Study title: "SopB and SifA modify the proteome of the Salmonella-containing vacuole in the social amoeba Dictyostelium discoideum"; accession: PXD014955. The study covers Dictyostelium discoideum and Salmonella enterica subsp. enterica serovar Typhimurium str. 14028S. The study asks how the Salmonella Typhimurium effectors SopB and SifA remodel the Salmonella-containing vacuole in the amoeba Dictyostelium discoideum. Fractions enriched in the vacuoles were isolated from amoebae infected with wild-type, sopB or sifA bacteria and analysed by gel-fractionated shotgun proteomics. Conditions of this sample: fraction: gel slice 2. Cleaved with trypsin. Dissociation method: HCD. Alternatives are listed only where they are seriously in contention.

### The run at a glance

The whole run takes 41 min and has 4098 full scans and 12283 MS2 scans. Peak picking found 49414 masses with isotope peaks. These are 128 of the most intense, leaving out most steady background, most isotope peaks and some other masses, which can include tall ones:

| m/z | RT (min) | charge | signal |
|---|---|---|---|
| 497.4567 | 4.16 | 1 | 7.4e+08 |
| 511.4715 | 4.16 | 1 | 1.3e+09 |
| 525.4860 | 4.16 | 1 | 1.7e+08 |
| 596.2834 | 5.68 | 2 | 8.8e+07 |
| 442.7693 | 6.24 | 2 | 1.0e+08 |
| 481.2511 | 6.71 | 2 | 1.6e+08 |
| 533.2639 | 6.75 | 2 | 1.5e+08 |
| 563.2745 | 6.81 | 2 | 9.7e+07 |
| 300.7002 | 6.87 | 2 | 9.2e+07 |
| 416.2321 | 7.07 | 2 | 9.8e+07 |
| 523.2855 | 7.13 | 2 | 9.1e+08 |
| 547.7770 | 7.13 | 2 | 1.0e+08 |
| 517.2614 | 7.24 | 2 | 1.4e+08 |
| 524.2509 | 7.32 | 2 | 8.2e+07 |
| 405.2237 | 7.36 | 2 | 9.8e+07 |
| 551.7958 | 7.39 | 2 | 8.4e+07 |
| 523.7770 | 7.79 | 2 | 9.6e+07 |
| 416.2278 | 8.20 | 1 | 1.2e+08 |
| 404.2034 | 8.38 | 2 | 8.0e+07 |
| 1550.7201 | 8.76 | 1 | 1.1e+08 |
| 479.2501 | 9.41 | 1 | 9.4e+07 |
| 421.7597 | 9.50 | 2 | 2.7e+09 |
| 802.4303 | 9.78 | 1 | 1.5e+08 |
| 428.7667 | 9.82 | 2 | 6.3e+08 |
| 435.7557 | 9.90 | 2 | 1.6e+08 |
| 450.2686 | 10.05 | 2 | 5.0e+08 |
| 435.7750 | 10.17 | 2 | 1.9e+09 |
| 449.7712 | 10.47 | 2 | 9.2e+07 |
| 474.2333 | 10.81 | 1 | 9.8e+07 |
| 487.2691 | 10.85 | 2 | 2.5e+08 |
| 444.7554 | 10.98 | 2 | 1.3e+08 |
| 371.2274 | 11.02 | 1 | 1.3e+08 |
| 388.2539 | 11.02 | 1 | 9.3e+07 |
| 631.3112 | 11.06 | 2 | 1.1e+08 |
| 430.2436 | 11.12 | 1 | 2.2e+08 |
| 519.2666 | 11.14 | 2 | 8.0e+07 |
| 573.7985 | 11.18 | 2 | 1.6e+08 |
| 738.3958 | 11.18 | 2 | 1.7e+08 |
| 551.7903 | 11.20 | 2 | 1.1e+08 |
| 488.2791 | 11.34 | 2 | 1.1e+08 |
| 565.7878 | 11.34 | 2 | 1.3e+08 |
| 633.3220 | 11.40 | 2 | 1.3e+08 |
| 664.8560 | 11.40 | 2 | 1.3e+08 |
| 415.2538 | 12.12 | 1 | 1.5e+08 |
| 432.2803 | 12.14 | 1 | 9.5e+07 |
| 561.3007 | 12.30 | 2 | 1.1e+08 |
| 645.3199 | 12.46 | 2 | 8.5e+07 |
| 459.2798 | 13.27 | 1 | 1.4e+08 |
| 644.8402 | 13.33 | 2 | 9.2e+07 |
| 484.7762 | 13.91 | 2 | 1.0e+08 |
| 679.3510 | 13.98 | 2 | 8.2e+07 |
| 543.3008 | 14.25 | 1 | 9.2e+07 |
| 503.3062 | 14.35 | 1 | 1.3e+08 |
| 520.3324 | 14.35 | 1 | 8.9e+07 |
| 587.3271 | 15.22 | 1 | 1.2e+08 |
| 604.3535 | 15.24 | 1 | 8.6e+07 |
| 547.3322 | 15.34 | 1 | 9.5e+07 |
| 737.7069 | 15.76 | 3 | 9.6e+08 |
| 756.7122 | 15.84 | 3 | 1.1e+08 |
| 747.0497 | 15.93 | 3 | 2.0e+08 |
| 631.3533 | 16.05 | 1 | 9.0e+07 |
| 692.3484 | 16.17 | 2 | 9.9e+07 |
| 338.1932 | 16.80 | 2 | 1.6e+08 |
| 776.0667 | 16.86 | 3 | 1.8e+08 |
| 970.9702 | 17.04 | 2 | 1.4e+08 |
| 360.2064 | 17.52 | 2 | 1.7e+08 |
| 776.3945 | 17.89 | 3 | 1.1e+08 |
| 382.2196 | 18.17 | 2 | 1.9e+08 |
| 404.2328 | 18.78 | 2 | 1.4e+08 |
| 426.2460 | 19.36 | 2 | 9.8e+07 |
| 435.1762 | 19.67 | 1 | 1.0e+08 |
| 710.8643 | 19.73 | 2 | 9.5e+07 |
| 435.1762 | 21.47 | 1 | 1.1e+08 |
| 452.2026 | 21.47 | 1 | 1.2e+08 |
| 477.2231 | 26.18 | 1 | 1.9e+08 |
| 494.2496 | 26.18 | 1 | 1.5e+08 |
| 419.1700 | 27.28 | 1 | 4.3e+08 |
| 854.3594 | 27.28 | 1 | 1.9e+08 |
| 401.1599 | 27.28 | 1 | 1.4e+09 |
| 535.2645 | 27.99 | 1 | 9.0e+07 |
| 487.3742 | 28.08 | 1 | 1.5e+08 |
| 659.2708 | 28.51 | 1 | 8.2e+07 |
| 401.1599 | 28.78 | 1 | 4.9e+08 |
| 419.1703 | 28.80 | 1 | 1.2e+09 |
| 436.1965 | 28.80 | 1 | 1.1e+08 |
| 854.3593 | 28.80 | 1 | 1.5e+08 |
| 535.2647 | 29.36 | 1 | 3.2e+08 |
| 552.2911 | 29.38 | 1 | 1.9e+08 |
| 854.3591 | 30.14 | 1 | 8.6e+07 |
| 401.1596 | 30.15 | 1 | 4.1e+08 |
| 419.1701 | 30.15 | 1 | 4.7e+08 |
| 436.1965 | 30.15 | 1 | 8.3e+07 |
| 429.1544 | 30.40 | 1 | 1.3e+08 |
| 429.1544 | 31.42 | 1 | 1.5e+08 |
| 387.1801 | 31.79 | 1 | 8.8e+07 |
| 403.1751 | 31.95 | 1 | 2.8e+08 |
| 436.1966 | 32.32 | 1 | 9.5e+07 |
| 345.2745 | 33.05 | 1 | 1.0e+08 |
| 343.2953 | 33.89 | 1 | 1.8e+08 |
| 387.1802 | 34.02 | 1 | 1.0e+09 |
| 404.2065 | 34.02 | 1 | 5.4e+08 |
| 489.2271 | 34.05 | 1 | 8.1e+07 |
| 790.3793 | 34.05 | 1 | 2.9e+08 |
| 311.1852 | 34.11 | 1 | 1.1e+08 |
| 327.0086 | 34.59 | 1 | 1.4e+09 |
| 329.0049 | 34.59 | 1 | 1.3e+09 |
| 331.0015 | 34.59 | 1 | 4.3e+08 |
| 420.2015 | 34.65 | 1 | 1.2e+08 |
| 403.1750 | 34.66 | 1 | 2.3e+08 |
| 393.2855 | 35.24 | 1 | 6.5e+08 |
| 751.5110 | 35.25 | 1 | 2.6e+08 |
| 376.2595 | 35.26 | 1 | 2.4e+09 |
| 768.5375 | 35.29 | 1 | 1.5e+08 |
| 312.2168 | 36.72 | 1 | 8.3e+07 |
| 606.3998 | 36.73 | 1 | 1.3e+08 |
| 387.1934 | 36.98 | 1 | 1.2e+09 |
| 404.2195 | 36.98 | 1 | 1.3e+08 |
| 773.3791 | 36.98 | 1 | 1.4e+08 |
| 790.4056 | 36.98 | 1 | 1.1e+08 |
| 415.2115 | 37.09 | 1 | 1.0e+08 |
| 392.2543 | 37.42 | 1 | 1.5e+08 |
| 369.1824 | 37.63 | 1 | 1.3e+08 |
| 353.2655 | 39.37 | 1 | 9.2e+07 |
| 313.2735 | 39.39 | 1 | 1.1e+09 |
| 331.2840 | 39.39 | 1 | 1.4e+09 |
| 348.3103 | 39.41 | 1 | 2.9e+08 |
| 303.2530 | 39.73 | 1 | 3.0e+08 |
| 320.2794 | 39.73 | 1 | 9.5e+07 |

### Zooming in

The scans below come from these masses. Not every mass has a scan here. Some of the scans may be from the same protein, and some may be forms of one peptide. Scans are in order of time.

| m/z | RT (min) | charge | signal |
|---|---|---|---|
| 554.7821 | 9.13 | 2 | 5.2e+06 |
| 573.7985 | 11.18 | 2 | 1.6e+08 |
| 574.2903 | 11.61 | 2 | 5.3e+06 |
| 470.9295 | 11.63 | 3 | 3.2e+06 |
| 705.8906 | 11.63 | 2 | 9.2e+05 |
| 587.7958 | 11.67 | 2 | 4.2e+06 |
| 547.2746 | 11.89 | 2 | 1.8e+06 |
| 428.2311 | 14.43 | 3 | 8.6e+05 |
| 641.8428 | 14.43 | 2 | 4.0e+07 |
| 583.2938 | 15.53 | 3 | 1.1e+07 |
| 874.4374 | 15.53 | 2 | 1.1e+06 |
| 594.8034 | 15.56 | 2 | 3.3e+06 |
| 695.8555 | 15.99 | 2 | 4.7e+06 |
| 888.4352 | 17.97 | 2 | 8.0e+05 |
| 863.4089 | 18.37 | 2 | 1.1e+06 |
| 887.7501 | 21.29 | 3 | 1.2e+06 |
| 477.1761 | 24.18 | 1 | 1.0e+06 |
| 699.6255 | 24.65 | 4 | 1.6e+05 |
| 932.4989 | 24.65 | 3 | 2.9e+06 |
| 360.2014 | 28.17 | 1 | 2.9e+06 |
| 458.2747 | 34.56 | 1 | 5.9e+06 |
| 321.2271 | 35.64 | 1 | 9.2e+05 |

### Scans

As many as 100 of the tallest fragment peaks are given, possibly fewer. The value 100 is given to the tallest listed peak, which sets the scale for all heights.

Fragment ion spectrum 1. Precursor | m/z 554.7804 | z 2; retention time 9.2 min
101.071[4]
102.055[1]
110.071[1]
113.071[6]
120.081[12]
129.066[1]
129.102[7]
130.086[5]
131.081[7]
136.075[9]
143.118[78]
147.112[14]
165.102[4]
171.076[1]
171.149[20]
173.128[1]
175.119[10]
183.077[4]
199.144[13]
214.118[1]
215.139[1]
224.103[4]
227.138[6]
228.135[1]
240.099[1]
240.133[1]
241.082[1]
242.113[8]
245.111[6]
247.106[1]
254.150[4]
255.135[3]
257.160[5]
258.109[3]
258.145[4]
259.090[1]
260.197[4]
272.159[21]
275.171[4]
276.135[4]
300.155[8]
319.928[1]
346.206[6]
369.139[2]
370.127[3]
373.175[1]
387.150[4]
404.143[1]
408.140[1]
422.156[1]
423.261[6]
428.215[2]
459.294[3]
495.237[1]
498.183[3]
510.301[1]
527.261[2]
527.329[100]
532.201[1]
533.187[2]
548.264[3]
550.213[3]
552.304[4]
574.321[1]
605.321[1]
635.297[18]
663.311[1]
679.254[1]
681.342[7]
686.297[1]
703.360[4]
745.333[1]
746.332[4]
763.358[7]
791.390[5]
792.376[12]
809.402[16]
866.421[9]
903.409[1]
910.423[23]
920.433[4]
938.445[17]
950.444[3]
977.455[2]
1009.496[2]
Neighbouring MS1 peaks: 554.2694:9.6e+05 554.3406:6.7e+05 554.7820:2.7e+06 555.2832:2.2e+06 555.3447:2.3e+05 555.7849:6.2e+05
Plausible peptides:
#1 [+57.0215]-LEQEEYLK, probability 0.80
Peak identities: 101.071 [imm Q] | 102.055 [imm E] | 129.102 [y1-H2O] | 130.086 [y1-NH3] | 136.075 [imm Y] | 143.118 [a1] | 147.112 [y1] | 260.197 [y2] | 272.159 [a2] | 300.155 [b2] | 369.139 [int. EQE-H2O] | 387.150 [int. EQE] | 404.143 [int. EEY-H2O] | 422.156 [int. EEY] | 423.261 [y3] | 428.215 [b3] | 550.213 [int. QEEY] | 552.304 [y4] | 681.342 [y5] | 686.297 [b5] | 791.390 [y6-H2O] | 792.376 [y6-NH3] | 809.402 [y6] | 920.433 [y7-H2O] | 938.445 [y7]

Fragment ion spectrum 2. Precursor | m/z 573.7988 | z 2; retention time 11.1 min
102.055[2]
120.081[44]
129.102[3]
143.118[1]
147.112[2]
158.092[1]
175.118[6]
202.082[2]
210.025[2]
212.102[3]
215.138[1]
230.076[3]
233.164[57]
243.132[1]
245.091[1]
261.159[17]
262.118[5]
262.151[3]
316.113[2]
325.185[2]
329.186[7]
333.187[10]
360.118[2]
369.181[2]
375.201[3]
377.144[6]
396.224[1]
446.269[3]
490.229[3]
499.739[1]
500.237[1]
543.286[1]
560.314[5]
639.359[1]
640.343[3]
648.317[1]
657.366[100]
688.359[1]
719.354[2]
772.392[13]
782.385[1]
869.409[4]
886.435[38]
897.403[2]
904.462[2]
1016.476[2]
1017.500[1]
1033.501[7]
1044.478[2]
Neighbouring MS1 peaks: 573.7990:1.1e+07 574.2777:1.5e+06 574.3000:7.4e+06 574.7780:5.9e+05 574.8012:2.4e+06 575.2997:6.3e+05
Plausible peptides:
#1 LFNDPNIASR, probability 0.99
Peak identities: 120.081 [imm F] | 158.092 [y1-NH3] | 175.118 [y1] | 202.082 [int. ND-CO] | 212.102 [int. PN] | 230.076 [int. ND] | 233.164 [a2] | 261.159 [b2] | 262.118 [int. FN] | 262.151 [y2] | 325.185 [int. PNI] | 329.186 [y6(2+)] | 333.187 [y3] | 375.201 [b3] | 377.144 [int. FND] | 396.224 [int. PNIA] | 446.269 [y4] | 490.229 [b4] | 543.286 [y5-NH3] | 560.314 [y5] | 639.359 [y6-H2O] | 640.343 [y6-NH3] | 657.366 [y6] | 772.392 [y7] | 869.409 [y8-NH3] | 886.435 [y8] | 1016.476 [y9-NH3] | 1033.501 [y9]

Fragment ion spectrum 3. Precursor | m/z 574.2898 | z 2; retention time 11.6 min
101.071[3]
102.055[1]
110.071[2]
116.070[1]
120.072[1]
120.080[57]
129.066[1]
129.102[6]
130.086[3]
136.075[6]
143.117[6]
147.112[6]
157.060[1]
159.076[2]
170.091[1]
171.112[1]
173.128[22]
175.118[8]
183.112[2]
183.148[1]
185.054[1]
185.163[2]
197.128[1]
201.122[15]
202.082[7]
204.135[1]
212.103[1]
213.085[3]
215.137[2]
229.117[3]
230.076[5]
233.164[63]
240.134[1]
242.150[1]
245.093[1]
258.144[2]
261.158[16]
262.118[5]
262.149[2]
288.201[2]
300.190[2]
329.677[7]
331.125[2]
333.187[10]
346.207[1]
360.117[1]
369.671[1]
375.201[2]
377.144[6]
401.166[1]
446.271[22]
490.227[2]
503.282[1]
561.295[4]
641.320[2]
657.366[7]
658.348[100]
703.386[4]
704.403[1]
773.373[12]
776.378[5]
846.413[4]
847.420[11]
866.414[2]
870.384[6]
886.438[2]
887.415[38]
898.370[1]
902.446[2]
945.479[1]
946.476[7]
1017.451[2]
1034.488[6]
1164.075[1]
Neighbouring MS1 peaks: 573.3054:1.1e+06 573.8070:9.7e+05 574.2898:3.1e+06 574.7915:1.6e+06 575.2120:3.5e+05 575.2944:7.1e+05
Relative to scan 2, the neutral mass is about 0.98 Da heavier. Shared peaks include scan 2's b2, b3, b4, y1, y2, y3 and y4. Shifted by that mass, divided by the ion's charge: that scan's y5 to 561.295, y6 to 658.348, y6(2+) to 329.677, y7 to 773.373, y8 to 887.415.
Plausible peptides:
#1 LFNDPN[+0.9840]IASR, probability 0.99
Peak identities: 120.080 [imm F] | 159.076 [int. AS] | 175.118 [y1] | 201.122 [int. N[+0.9840]I-CO] | 202.082 [int. ND-CO] | 213.085 [int. DP] | 229.117 [int. N[+0.9840]I] | 230.076 [int. ND] | 233.164 [a2] | 261.158 [b2] | 262.118 [int. FN] | 262.149 [y2] | 329.677 [y6(2+)] | 333.187 [y3] | 375.201 [b3] | 377.144 [int. FND] | 446.271 [y4] | 490.227 [b4] | 561.295 [y5] | 641.320 [y6-NH3] | 658.348 [y6] | 773.373 [y7] | 870.384 [y8-NH3] | 887.415 [y8] | 1017.451 [y9-NH3] | 1034.488 [y9]

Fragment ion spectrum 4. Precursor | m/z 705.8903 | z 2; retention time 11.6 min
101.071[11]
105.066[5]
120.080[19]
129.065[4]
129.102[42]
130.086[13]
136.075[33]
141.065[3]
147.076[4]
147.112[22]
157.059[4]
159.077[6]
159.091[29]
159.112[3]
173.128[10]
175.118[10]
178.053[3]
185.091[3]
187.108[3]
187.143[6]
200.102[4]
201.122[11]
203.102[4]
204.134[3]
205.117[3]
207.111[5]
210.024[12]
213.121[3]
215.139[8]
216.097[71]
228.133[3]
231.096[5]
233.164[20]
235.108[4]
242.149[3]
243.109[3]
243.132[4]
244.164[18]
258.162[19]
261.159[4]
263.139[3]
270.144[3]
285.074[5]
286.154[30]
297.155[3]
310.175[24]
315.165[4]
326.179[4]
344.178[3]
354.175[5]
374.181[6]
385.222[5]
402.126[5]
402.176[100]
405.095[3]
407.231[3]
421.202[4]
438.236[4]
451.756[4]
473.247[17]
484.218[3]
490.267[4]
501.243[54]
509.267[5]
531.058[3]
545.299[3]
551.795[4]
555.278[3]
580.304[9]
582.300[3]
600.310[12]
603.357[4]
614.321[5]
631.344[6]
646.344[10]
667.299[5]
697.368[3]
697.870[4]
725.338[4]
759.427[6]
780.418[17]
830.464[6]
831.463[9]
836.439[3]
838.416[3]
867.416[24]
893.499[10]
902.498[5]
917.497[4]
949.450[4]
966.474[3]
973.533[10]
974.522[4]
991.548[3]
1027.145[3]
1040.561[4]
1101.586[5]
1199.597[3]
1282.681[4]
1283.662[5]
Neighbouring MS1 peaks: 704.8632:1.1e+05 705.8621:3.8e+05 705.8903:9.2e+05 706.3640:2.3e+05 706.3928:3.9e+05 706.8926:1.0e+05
Plausible peptides:
#1 KGANFITVAAQYK, probability 0.99
Peak identities: 101.071 [imm Q] | 120.080 [imm F] | 129.102 [y1-H2O] | 130.086 [y1-NH3] | 136.075 [imm Y] | 147.112 [y1] | 242.149 [int. VAA] | 243.109 [int. GAN] | 310.175 [y2] | 354.175 [b4-NH3] | 407.231 [b8-H2O(2+)] | 421.202 [y3-NH3] | 438.236 [y3] | 451.756 [b9(2+)] | 501.243 [b5-NH3] | 509.267 [y4] | 580.304 [y5] | 603.357 [a6] | 614.321 [b6-NH3] | 631.344 [b6] | 697.368 [parent-NH3(2+)] | 697.870 [parent-NH3(2+) 13C] | 780.418 [y7] | 831.463 [b8] | 893.499 [y8] | 902.498 [b9] | 973.533 [b10] | 1040.561 [y9] | 1101.586 [b11] | 1282.681 [y12]

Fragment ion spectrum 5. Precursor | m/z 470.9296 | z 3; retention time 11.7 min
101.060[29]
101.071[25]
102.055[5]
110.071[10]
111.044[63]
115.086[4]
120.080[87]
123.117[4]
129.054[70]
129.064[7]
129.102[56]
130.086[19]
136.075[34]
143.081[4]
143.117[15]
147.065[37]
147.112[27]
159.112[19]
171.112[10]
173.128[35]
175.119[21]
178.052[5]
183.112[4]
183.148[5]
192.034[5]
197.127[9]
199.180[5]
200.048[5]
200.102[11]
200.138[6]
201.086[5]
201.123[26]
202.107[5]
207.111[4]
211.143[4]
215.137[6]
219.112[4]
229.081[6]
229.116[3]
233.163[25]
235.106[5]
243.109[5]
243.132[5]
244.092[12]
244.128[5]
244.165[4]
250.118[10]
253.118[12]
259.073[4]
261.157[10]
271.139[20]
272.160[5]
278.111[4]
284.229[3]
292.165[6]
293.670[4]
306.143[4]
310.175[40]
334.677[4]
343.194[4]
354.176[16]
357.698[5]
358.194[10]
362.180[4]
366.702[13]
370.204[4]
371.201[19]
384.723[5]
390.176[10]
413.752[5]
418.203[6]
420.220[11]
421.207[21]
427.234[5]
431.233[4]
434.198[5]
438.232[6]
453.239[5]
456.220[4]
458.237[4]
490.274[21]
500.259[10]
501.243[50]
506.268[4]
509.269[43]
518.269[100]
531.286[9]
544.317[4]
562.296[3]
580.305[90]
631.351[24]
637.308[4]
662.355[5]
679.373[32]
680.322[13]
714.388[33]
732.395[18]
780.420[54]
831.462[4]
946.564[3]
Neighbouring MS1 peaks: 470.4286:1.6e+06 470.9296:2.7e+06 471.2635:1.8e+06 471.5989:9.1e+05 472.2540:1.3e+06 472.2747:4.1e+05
The same neutral mass as scan 4, in a different charge state and at about the same time. Shared peaks include that scan's b6, b8, y1, y2, y3, y4, y5 and y7.
Plausible peptides:
#1 KGANFITVAAQYK, probability 0.98
Peak identities: 101.071 [imm Q] | 115.086 [int. AA-CO] | 120.080 [imm F] | 129.064 [int. GA] | 129.102 [y1-H2O] | 130.086 [y1-NH3] | 136.075 [imm Y] | 143.081 [int. AA] | 143.117 [int. VA-CO] | 147.112 [y1] | 171.112 [int. VA] | 173.128 [int. TV-CO] | 183.112 [int. TV-H2O] | 197.127 [int. IT-H2O] | 200.102 [int. AQ] | 201.123 [int. TV] | 215.137 [int. IT] | 233.163 [int. FI-CO] | 243.109 [int. GAN] | 261.157 [int. FI] | 271.139 [int. AAQ] | 272.160 [int. TVA] | 292.165 [y2-H2O] | 310.175 [y2] | 343.194 [int. TVAA] | 354.176 [b4-NH3] | 357.698 [b7-H2O(2+)] | 358.194 [b7-NH3(2+)] | 366.702 [b7(2+)] | 370.204 [int. VAAQ] | 371.201 [b4] | 390.176 [int. GANF] | 420.220 [y3-H2O] | 421.207 [y3-NH3] | 434.198 [int. AAQY] | 438.232 [y3] | 490.274 [a5] | 500.259 [b5-H2O] | 501.243 [b5-NH3] | 509.269 [y4] | 518.269 [b5] | 580.305 [y5] | 631.351 [b6] | 679.373 [y6] | 714.388 [b7-H2O] | 732.395 [b7] | 780.420 [y7] | 831.462 [b8]

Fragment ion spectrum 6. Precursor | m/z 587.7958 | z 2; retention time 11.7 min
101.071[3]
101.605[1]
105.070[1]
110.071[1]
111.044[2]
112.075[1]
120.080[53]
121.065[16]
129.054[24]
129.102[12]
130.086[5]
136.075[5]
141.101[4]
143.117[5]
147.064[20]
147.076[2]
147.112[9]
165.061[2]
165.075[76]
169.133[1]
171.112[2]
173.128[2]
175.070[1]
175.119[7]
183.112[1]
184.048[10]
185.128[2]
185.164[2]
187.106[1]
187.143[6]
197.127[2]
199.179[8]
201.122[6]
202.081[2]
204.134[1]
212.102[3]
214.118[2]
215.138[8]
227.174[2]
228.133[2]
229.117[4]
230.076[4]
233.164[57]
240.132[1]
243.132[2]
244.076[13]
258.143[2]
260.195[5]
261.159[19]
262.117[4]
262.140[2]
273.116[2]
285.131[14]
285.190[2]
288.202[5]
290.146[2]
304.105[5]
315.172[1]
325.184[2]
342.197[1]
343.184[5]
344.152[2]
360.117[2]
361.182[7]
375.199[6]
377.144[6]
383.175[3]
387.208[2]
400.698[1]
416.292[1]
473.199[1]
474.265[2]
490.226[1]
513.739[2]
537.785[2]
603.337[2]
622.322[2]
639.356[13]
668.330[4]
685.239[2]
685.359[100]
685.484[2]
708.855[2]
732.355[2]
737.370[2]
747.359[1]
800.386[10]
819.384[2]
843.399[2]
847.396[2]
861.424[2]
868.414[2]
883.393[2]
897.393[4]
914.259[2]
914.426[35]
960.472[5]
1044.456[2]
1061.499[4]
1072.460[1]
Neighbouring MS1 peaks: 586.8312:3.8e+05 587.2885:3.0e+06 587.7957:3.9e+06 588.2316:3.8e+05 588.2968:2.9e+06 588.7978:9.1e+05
Compared with scan 2, the neutral mass is about 27.99 Da heavier. Recurring here: that scan's b2, b3, b4 and y1. Shifted by that mass, divided by the ion's charge: that scan's y2 to 290.146, y3 to 361.182, y4 to 474.265, y6 to 685.359, y6(2+) to 343.184.
Plausible peptides:
#1 LFNDPNIAS[+27.9949]R, probability 0.90
Peak identities: 120.080 [imm F] | 175.119 [y1] | 185.128 [int. IA] | 202.081 [int. ND-CO] | 212.102 [int. PN] | 228.133 [int. NI] | 230.076 [int. ND] | 233.164 [a2] | 261.159 [b2] | 262.117 [int. FN] | 273.116 [y2-NH3] | 290.146 [y2] | 325.184 [int. PNI] | 343.184 [y6(2+)] | 344.152 [y3-NH3] | 361.182 [y3] | 375.199 [b3] | 377.144 [int. FND] | 400.698 [y7(2+)] | 473.199 [b4-NH3] | 474.265 [y4] | 490.226 [b4] | 668.330 [y6-NH3] | 685.359 [y6] | 800.386 [y7] | 868.414 [b8-NH3] | 897.393 [y8-NH3] | 914.426 [y8] | 1061.499 [y9]

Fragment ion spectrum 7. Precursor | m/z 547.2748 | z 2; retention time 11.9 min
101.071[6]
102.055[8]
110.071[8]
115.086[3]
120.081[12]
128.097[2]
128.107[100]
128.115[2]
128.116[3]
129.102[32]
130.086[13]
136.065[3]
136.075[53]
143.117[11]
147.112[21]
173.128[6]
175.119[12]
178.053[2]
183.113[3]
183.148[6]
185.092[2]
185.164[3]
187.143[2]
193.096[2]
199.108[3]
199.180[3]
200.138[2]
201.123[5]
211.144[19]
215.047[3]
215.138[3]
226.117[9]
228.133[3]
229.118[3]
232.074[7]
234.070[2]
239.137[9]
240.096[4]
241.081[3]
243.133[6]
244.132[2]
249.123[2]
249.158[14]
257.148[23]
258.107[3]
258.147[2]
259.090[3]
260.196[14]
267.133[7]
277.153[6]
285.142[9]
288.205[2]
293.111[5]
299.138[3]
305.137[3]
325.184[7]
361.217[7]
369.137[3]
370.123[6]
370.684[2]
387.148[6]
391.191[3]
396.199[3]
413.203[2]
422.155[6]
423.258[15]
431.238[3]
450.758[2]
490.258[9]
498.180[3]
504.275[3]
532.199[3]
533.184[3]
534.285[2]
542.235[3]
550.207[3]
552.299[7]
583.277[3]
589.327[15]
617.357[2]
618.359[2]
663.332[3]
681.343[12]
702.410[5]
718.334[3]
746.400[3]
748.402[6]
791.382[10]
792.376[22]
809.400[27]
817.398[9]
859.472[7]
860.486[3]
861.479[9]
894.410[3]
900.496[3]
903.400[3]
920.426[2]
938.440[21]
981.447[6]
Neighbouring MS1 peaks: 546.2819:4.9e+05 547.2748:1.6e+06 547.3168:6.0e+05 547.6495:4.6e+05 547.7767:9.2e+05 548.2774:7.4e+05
Plausible peptides:
#1 [+42.0106]-LEQEEYLK, probability 0.85
Peak identities: 101.071 [imm Q] | 102.055 [imm E] | 128.107 [a1] | 129.102 [y1-H2O] | 130.086 [y1-NH3] | 136.075 [imm Y] | 147.112 [y1] | 240.096 [int. EQ-H2O] | 241.081 [int. EE-H2O] | 249.158 [int. YL-CO] | 257.148 [a2] | 258.107 [int. EQ] | 259.090 [int. EE] | 260.196 [y2] | 267.133 [b2-H2O] | 277.153 [int. YL] | 285.142 [b2] | 293.111 [int. EY] | 369.137 [int. EQE-H2O] | 387.148 [int. EQE] | 396.199 [y6-H2O(2+)] | 413.203 [b3] | 422.155 [int. EEY] | 423.258 [y3] | 534.285 [y4-H2O] | 552.299 [y4] | 663.332 [y5-H2O] | 681.343 [y5] | 791.382 [y6-H2O] | 792.376 [y6-NH3] | 809.400 [y6] | 920.426 [y7-H2O] | 938.440 [y7]

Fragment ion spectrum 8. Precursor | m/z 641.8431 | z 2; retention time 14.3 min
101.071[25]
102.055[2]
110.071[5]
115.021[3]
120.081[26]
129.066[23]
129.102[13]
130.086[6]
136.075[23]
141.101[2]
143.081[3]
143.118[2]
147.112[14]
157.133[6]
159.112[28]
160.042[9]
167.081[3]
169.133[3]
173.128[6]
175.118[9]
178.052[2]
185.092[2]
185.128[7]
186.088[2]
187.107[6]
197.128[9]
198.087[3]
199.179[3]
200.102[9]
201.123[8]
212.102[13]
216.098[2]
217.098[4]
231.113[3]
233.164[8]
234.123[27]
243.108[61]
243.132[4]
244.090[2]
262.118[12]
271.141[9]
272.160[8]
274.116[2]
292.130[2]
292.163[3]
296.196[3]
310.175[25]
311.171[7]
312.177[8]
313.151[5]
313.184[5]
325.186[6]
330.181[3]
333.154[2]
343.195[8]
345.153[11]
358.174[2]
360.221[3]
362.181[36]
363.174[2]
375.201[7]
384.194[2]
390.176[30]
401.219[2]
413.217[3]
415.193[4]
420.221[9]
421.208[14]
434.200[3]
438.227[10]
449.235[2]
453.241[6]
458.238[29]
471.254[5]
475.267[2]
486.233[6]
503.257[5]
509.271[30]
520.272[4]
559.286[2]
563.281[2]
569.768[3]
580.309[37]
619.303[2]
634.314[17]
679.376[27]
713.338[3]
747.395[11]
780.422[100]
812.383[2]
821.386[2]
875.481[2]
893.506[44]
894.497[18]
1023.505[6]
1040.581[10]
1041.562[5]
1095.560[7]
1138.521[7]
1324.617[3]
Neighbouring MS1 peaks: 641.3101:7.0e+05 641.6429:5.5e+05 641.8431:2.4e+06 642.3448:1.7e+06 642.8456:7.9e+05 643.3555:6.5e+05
Compared with scan 4, this peptide measures about 128.09 Da lighter. The peaks in common include that scan's y1, y2, y4, y5, y7, y8 and y9. Shifted by that mass: scan 4's b6 to 503.257 (b5 here).
Plausible peptides:
#1 GANFITVAAQYK, probability 0.99
Peak identities: 101.071 [a2] | 120.081 [imm F] | 129.066 [b2] | 129.102 [y1-H2O] | 130.086 [y1-NH3] | 136.075 [imm Y] | 143.081 [int. AA] | 147.112 [y1] | 173.128 [int. TV-CO] | 186.088 [int. AN] | 200.102 [int. AQ] | 201.123 [int. TV] | 234.123 [int. NF-CO] | 243.108 [b3] | 262.118 [int. NF] | 271.141 [int. AAQ] | 272.160 [int. TVA] | 292.130 [int. QY] | 292.163 [y2-H2O] | 310.175 [y2] | 333.154 [int. ANF] | 343.195 [int. TVAA] | 362.181 [a4] | 375.201 [int. NFI] | 390.176 [b4] | 420.221 [y3-H2O] | 421.208 [y3-NH3] | 434.200 [int. AAQY] | 475.267 [a5] | 486.233 [b5-NH3] | 503.257 [b5] | 509.271 [y4] | 563.281 [y5-NH3] | 580.309 [y5] | 679.376 [y6] | 780.422 [y7] | 893.506 [y8] | 1040.581 [y9]

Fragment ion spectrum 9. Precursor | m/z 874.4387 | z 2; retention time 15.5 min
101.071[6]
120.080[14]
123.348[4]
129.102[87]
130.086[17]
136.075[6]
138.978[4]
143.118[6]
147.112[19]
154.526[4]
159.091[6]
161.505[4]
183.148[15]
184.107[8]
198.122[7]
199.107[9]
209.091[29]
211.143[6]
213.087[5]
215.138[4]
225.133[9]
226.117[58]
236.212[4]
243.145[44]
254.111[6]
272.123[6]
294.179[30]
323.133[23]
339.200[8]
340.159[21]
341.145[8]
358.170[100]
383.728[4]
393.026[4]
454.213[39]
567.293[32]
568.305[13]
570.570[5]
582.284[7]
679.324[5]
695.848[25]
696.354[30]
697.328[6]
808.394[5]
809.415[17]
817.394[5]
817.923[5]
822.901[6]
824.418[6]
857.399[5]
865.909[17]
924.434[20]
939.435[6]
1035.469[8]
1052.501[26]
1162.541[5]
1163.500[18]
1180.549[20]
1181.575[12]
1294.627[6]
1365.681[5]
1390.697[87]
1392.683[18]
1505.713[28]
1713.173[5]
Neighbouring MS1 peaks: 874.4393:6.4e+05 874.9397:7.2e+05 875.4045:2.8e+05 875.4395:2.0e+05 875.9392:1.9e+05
Plausible peptides:
#1 NKDPLQQDLELC[+57.0215]FK, probability 0.99
Peak identities: 101.071 [imm Q] | 120.080 [imm F] | 129.102 [y1-H2O] | 130.086 [y1-NH3] | 147.112 [y1] | 183.148 [int. PL-CO] | 211.143 [int. PL] | 213.087 [int. DP] | 225.133 [b2-H2O] | 226.117 [b2-NH3] | 243.145 [b2] | 294.179 [y2] | 339.200 [int. PLQ] | 340.159 [b3-H2O] | 341.145 [b3-NH3] | 358.170 [b3] | 454.213 [y3] | 567.293 [y4] | 568.305 [b5] | 582.284 [b10-H2O(2+)] | 679.324 [b6-NH3] | 695.848 [y11(2+)] | 696.354 [b6] | 808.394 [y13-H2O(2+)] | 809.415 [y6] | 824.418 [b7] | 865.909 [parent-NH3(2+)] | 924.434 [y7] | 939.435 [b8] | 1035.469 [y8-NH3] | 1052.501 [y8] | 1162.541 [y9-H2O] | 1180.549 [y9] | 1181.575 [b10] | 1390.697 [y11] | 1505.713 [y12]

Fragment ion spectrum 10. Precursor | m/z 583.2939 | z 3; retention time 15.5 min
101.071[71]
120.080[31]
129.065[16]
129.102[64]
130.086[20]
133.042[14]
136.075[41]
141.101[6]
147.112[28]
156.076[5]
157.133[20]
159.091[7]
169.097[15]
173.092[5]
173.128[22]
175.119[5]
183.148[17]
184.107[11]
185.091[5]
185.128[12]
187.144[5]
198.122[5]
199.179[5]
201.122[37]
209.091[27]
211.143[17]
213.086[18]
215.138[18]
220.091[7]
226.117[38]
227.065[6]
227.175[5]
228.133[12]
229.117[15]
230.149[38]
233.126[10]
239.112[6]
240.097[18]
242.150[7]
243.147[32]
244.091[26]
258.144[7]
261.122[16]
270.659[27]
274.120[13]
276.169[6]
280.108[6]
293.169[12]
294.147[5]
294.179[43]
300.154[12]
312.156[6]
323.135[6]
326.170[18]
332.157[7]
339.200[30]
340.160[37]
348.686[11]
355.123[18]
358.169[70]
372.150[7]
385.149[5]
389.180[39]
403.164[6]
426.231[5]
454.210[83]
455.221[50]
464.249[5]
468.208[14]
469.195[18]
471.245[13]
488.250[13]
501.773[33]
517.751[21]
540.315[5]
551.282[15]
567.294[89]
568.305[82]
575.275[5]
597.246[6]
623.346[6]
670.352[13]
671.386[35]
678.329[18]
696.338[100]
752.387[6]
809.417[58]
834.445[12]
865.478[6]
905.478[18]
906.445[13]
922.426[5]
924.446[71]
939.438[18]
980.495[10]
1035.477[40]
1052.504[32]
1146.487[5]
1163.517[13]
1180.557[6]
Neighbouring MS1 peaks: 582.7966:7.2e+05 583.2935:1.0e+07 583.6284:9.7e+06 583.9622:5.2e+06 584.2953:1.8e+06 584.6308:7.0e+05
Same neutral mass as scan 9, at another charge and at about the same time. Recurring here: scan 9's y1, y2, y3, y4, y6, y7, y8 and y9.
Plausible peptides:
#1 NKDPLQQDLELC[+57.0215]FK, probability 0.99
Peak identities: 101.071 [imm Q] | 120.080 [imm F] | 129.102 [y1-H2O] | 130.086 [y1-NH3] | 133.042 [imm C(cam)] | 147.112 [y1] | 183.148 [int. PL-CO] | 185.091 [int. DP-CO] | 201.122 [int. DL-CO] | 211.143 [int. PL] | 213.086 [int. DP] | 226.117 [b2-NH3] | 229.117 [int. DL] | 242.150 [int. LQ] | 243.147 [b2] | 244.091 [int. QD] | 274.120 [int. LC[+57.0215]] | 276.169 [y2-H2O] | 294.179 [y2] | 326.170 [int. DPL] | 339.200 [int. PLQ] | 340.160 [b3-H2O] | 348.686 [b6(2+)] | 358.169 [b3] | 372.150 [int. QQD] | 385.149 [int. ELC[+57.0215]-H2O] | 403.164 [int. ELC[+57.0215]] | 454.210 [y3] | 455.221 [b4] | 471.245 [int. DLEL] | 517.751 [y8-H2O(2+)] | 540.315 [a5] | 551.282 [b5-NH3] | 567.294 [y4] | 568.305 [b5] | 678.329 [y5-H2O] | 696.338 [y5] | 809.417 [y6] | 906.445 [y7-H2O] | 922.426 [b8-NH3] | 924.446 [y7] | 939.438 [b8] | 1035.477 [y8-NH3] | 1052.504 [y8] | 1163.517 [y9-NH3] | 1180.557 [y9]

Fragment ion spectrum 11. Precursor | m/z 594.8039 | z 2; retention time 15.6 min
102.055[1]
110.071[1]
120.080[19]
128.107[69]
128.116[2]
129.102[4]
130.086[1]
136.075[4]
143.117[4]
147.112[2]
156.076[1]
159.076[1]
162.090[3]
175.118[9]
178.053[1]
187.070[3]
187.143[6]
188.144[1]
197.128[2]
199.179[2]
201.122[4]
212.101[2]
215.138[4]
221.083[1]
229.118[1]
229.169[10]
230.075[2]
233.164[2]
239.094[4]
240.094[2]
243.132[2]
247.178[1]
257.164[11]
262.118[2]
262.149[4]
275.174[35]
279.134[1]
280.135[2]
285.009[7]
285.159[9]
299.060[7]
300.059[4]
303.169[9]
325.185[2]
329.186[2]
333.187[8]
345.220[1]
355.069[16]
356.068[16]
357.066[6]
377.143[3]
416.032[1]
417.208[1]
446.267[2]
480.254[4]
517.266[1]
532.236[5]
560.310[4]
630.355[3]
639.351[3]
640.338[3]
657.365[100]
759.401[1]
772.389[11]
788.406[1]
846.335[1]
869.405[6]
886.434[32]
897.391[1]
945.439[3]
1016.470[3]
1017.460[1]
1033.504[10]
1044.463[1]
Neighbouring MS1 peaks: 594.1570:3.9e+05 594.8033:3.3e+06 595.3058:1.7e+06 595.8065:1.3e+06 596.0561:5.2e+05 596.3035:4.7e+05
Relative to scan 2, this peptide measures about 42.01 Da heavier. Shared peaks include that scan's y3, y4, y5, y6, y6(2+), y7, y8 and y9. Moved by the same mass: scan 2's b2 to 303.169, b3 to 417.208, b4 to 532.236.
Plausible peptides:
#1 [+42.0106]-LFNDPNIASR, probability 0.85
Peak identities: 120.080 [imm F] | 128.107 [a1] | 159.076 [int. AS] | 175.118 [y1] | 212.101 [int. PN] | 230.075 [int. ND] | 262.118 [int. FN] | 262.149 [y2] | 275.174 [a2] | 285.159 [b2-H2O] | 303.169 [b2] | 325.185 [int. PNI] | 329.186 [y6(2+)] | 333.187 [y3] | 377.143 [int. FND] | 417.208 [b3] | 446.267 [y4] | 532.236 [b4] | 560.310 [y5] | 639.351 [y6-H2O] | 640.338 [y6-NH3] | 657.365 [y6] | 772.389 [y7] | 869.405 [y8-NH3] | 886.434 [y8] | 1016.470 [y9-NH3] | 1033.504 [y9]

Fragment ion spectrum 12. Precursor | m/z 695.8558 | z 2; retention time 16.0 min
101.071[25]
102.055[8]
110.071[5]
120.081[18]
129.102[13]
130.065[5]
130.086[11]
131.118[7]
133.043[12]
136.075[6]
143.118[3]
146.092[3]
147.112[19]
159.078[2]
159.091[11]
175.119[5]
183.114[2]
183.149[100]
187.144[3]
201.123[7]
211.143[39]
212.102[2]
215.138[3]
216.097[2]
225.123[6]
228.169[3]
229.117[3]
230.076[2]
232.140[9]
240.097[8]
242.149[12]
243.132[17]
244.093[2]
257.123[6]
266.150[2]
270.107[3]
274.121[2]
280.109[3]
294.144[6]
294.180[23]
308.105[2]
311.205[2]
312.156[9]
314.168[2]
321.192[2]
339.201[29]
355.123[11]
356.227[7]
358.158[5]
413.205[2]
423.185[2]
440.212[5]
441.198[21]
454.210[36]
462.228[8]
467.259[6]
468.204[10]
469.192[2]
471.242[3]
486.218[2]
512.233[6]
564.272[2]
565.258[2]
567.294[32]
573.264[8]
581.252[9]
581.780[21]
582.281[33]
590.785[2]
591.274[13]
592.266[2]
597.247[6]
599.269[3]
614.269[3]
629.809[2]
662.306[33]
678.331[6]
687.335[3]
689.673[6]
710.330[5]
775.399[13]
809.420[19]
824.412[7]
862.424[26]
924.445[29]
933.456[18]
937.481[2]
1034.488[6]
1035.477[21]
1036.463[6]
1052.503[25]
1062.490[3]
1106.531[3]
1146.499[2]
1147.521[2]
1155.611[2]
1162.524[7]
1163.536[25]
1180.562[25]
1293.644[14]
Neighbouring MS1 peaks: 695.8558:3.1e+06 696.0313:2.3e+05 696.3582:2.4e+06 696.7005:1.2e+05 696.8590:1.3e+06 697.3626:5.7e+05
Compared with scan 10, the neutral mass is about 357.16 Da lighter. The peaks in common include that scan's y1, y2, y3, y4, y6, y7, y8 and y9. Shifted by that mass: scan 10's b5 to 211.143 (b2 here), b8 to 582.281 (b5 here).
Plausible peptides:
#1 PLQQDLELC[+57.0215]FK, probability 0.99
Peak identities: 101.071 [imm Q] | 102.055 [imm E] | 120.081 [imm F] | 129.102 [y1-H2O] | 130.086 [y1-NH3] | 133.043 [imm C(cam)] | 147.112 [y1] | 183.149 [a2] | 201.123 [int. DL-CO] | 211.143 [b2] | 215.138 [int. LE-CO] | 216.097 [int. QD-CO] | 225.123 [int. LE-H2O] | 229.117 [int. DL] | 242.149 [int. LQ] | 243.132 [int. LE] | 244.093 [int. QD] | 257.123 [int. QQ] | 274.121 [int. LC[+57.0215]] | 280.109 [int. C[+57.0215]F-CO] | 294.180 [y2] | 308.105 [int. C[+57.0215]F] | 311.205 [a3] | 321.192 [b3-H2O] | 339.201 [b3] | 358.158 [int. DLE] | 454.210 [y3] | 467.259 [b4] | 471.242 [int. DLEL] | 486.218 [int. QDLE] | 564.272 [b5-H2O] | 565.258 [b5-NH3] | 567.294 [y4] | 581.780 [y9-H2O(2+)] | 582.281 [b5] | 590.785 [y9(2+)] | 678.331 [y5-H2O] | 687.335 [parent-NH3(2+)] | 809.420 [y6] | 824.412 [b7] | 924.445 [y7] | 1034.488 [y8-H2O] | 1035.477 [y8-NH3] | 1052.503 [y8] | 1163.536 [y9-NH3] | 1180.562 [y9] | 1293.644 [y10]

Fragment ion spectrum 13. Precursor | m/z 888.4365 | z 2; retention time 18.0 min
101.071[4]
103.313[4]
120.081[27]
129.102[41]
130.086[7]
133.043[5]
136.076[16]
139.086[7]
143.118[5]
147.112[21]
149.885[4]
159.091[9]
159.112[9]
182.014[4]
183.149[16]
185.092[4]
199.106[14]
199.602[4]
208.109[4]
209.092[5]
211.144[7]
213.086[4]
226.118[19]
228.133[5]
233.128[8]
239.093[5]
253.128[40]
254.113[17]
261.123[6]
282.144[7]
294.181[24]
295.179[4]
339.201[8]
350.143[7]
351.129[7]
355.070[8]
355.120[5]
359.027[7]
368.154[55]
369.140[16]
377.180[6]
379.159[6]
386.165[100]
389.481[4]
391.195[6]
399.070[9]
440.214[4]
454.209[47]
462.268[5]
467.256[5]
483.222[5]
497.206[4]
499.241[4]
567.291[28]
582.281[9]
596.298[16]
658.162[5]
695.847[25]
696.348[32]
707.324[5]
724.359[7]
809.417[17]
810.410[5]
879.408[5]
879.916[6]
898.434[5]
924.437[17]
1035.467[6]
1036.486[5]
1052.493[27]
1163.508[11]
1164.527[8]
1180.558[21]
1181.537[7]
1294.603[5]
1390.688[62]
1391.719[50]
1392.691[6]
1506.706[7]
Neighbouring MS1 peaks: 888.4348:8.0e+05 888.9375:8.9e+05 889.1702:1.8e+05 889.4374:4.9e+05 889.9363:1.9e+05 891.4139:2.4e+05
Relative to scan 9, this peptide measures about 28.00 Da heavier. The peaks in common include scan 9's y3, y4, y6, y7, y8, y9, y11 and y11(2+). Moved by the same mass: that scan's b3 to 386.165, b5 to 596.298, b6 to 724.359.
Plausible peptides:
#1 [+27.9949]-NKDPLQQDLELC[+57.0215]FK, probability 0.90
Peak identities: 101.071 [imm Q] | 120.081 [imm F] | 129.102 [y1-H2O] | 130.086 [y1-NH3] | 133.043 [imm C(cam)] | 147.112 [y1] | 183.149 [int. PL-CO] | 185.092 [int. DP-CO] | 211.144 [int. PL] | 213.086 [int. DP] | 253.128 [b2-H2O] | 254.113 [b2-NH3] | 294.181 [y2] | 339.201 [int. PLQ] | 368.154 [b3-H2O] | 369.140 [b3-NH3] | 386.165 [b3] | 454.209 [y3] | 467.256 [int. PLQQ] | 483.222 [b4] | 567.291 [y4] | 582.281 [y9-NH3(2+)] | 596.298 [b5] | 695.847 [y11(2+)] | 696.348 [y5] | 707.324 [b6-NH3] | 724.359 [b6] | 809.417 [y6] | 879.408 [parent-H2O(2+)] | 879.916 [parent-NH3(2+)] | 924.437 [y7] | 1035.467 [y8-NH3] | 1052.493 [y8] | 1180.558 [y9] | 1390.688 [y11]

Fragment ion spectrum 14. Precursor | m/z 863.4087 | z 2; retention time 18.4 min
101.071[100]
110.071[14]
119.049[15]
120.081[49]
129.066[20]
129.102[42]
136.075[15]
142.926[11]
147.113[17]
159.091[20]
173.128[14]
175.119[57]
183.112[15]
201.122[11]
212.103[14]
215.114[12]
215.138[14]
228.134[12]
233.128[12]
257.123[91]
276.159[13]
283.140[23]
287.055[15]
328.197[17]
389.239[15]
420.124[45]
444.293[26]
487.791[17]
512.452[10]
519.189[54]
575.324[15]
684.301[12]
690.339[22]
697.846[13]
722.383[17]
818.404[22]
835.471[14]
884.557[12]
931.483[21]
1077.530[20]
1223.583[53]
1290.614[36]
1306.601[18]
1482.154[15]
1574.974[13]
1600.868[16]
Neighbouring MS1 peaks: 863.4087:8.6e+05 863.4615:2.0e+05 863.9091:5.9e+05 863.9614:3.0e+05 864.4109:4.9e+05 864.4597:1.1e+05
Plausible peptides:
#1 AGQVM[+15.9949]YEIQDWLEK, probability 0.99
Peak identities: 101.071 [a2] | 129.066 [b2] | 129.102 [y1-H2O] | 136.075 [imm Y] | 147.113 [y1] | 159.091 [imm W] | 257.123 [b3] | 276.159 [y2] | 389.239 [y3] | 575.324 [y4] | 690.339 [y5] | 818.404 [y6] | 931.483 [y7] | 1223.583 [y9]

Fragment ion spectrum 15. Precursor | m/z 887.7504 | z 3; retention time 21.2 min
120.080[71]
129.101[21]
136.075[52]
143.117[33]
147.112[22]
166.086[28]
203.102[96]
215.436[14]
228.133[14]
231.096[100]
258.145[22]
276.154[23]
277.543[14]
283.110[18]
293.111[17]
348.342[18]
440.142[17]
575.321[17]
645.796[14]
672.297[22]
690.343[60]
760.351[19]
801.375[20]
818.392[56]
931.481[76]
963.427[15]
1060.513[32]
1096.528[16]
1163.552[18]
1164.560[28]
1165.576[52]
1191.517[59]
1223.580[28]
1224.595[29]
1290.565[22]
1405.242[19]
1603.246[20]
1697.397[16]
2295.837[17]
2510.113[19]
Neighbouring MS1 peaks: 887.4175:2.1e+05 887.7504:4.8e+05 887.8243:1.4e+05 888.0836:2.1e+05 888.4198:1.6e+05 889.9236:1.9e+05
Plausible peptides:
#1 TEFGVTHYAGQVM[+15.9949]YEIQDWLEK picked at isotope +1, probability 0.90
Peak identities: 120.080 [imm F] | 129.101 [y1-H2O] | 136.075 [imm Y] | 147.112 [y1] | 203.102 [a2] | 228.133 [int. QV] | 231.096 [b2] | 258.145 [y2-H2O] | 276.154 [y2] | 293.111 [int. YE] | 440.142 [int. M[+15.9949]YE] | 575.321 [y4] | 645.796 [b12(2+)] | 690.343 [y5] | 801.375 [y6-NH3] | 818.392 [y6] | 931.481 [y7] | 1060.513 [y8] | 1191.517 [b11] | 1223.580 [y9]

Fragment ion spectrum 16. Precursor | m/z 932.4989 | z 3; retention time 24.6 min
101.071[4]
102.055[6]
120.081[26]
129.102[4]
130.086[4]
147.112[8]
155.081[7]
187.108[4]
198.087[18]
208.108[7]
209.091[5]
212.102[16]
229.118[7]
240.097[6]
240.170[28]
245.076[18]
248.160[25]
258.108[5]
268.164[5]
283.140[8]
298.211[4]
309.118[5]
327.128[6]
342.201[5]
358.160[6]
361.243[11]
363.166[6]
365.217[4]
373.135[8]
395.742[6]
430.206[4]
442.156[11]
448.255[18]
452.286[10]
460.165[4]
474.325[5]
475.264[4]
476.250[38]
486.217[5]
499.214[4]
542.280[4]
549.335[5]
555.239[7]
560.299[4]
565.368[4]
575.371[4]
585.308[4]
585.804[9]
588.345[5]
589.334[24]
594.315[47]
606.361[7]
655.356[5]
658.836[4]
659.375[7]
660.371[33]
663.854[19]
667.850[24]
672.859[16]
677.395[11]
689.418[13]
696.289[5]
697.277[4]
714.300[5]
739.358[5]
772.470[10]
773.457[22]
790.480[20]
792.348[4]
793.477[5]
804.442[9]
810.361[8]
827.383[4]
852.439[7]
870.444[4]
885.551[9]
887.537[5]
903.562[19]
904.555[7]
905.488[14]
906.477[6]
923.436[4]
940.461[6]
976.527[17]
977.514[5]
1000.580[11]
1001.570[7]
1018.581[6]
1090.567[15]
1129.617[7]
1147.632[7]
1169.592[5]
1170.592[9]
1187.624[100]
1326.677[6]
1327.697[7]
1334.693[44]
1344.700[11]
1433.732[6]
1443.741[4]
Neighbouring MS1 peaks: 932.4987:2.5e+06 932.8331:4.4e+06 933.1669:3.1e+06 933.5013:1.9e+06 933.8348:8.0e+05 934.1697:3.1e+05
Plausible peptides:
#1 QPPGILALLDEQSVFPNATDNTLITK, probability 0.99
Peak identities: 101.071 [a1] | 102.055 [imm E] | 120.081 [imm F] | 129.102 [y1-H2O] | 130.086 [y1-NH3] | 147.112 [y1] | 155.081 [int. PG] | 187.108 [int. SV] | 208.108 [b2-H2O] | 209.091 [b2-NH3] | 212.102 [int. PN] | 229.118 [int. LD] | 240.097 [int. EQ-H2O] | 245.076 [int. DE] | 248.160 [y2] | 258.108 [int. EQ] | 268.164 [int. PGI] | 283.140 [int. PNA] | 298.211 [int. ILA] | 342.201 [int. LLD] | 358.160 [int. LDE] | 361.243 [y3] | 363.166 [b4-NH3] | 365.217 [int. PPGI] | 373.135 [int. DEQ] | 430.206 [int. FPNA] | 452.286 [int. PGILA] | 460.165 [int. DEQS] | 474.325 [y4] | 475.264 [b5-H2O] | 476.250 [b5-NH3] | 486.217 [int. LDEQ] | 499.214 [int. PNATD] | 549.335 [int. PPGILA] | 565.368 [int. PGILAL] | 575.371 [y5] | 585.308 [y11-H2O(2+)] | 585.804 [y11-NH3(2+)] | 588.345 [b6-H2O] | 589.334 [b6-NH3] | 594.315 [y11(2+)] | 606.361 [b6] | 658.836 [y12-H2O(2+)] | 660.371 [b7-NH3] | 667.850 [y12(2+)] | 677.395 [b7] | 689.418 [y6] | 772.470 [b8-H2O] | 773.457 [b8-NH3] | 790.480 [b8] | 804.442 [y7] | 885.551 [b9-H2O] | 903.562 [b9] | 905.488 [y8] | 976.527 [y9] | 1000.580 [b10-H2O] | 1001.570 [b10-NH3] | 1018.581 [b10] | 1090.567 [y10] | 1129.617 [b11-H2O] | 1147.632 [b11] | 1170.592 [y11-NH3] | 1187.624 [y11] | 1334.693 [y12] | 1344.700 [b13-H2O]

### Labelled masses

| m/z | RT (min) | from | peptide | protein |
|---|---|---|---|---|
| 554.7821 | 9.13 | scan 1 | [+57.0215]-LEQEEYLK (uncertain) | mhcA, if the peptide is right |
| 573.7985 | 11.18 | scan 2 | LFNDPNIASR | mhcA |
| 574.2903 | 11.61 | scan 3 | LFNDPN[+0.9840]IASR | mhcA |
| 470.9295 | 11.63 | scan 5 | KGANFITVAAQYK | mhcA |
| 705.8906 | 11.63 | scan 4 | KGANFITVAAQYK | mhcA |
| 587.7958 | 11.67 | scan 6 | LFNDPNIAS[+27.9949]R | mhcA |
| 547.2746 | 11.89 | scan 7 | [+42.0106]-LEQEEYLK | mhcA |
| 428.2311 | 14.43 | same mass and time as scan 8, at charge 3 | GANFITVAAQYK | mhcA |
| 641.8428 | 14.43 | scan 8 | GANFITVAAQYK | mhcA |
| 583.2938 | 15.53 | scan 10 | NKDPLQQDLELC[+57.0215]FK | mhcA |
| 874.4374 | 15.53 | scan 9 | NKDPLQQDLELC[+57.0215]FK | mhcA |
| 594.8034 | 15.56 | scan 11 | [+42.0106]-LFNDPNIASR | mhcA |
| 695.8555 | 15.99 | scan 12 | PLQQDLELC[+57.0215]FK | mhcA |
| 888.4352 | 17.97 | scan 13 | [+27.9949]-NKDPLQQDLELC[+57.0215]FK | mhcA |
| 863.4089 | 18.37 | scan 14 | AGQVM[+15.9949]YEIQDWLEK | mhcA |
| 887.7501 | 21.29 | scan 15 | TEFGVTHYAGQVM[+15.9949]YEIQDWLEK picked at isotope +1 | mhcA |
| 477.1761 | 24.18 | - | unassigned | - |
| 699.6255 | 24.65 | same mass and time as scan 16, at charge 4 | QPPGILALLDEQSVFPNATDNTLITK | mhcA |
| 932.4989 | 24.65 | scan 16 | QPPGILALLDEQSVFPNATDNTLITK | mhcA |
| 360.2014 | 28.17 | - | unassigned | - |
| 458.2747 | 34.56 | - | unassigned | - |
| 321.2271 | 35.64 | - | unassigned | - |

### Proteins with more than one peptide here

- Scans 2, 3, 4, 5, 6, 7, 8, 9, 10, 11, 12, 13, 14, 15 and 16: 9 peptides of Myosin-2 heavy chain (mhcA, P08799). These scans cover residues 489-496, 521-546, 566-601, 611-620 and 623-635 of its 2116 residues. Scan 1 may belong here too.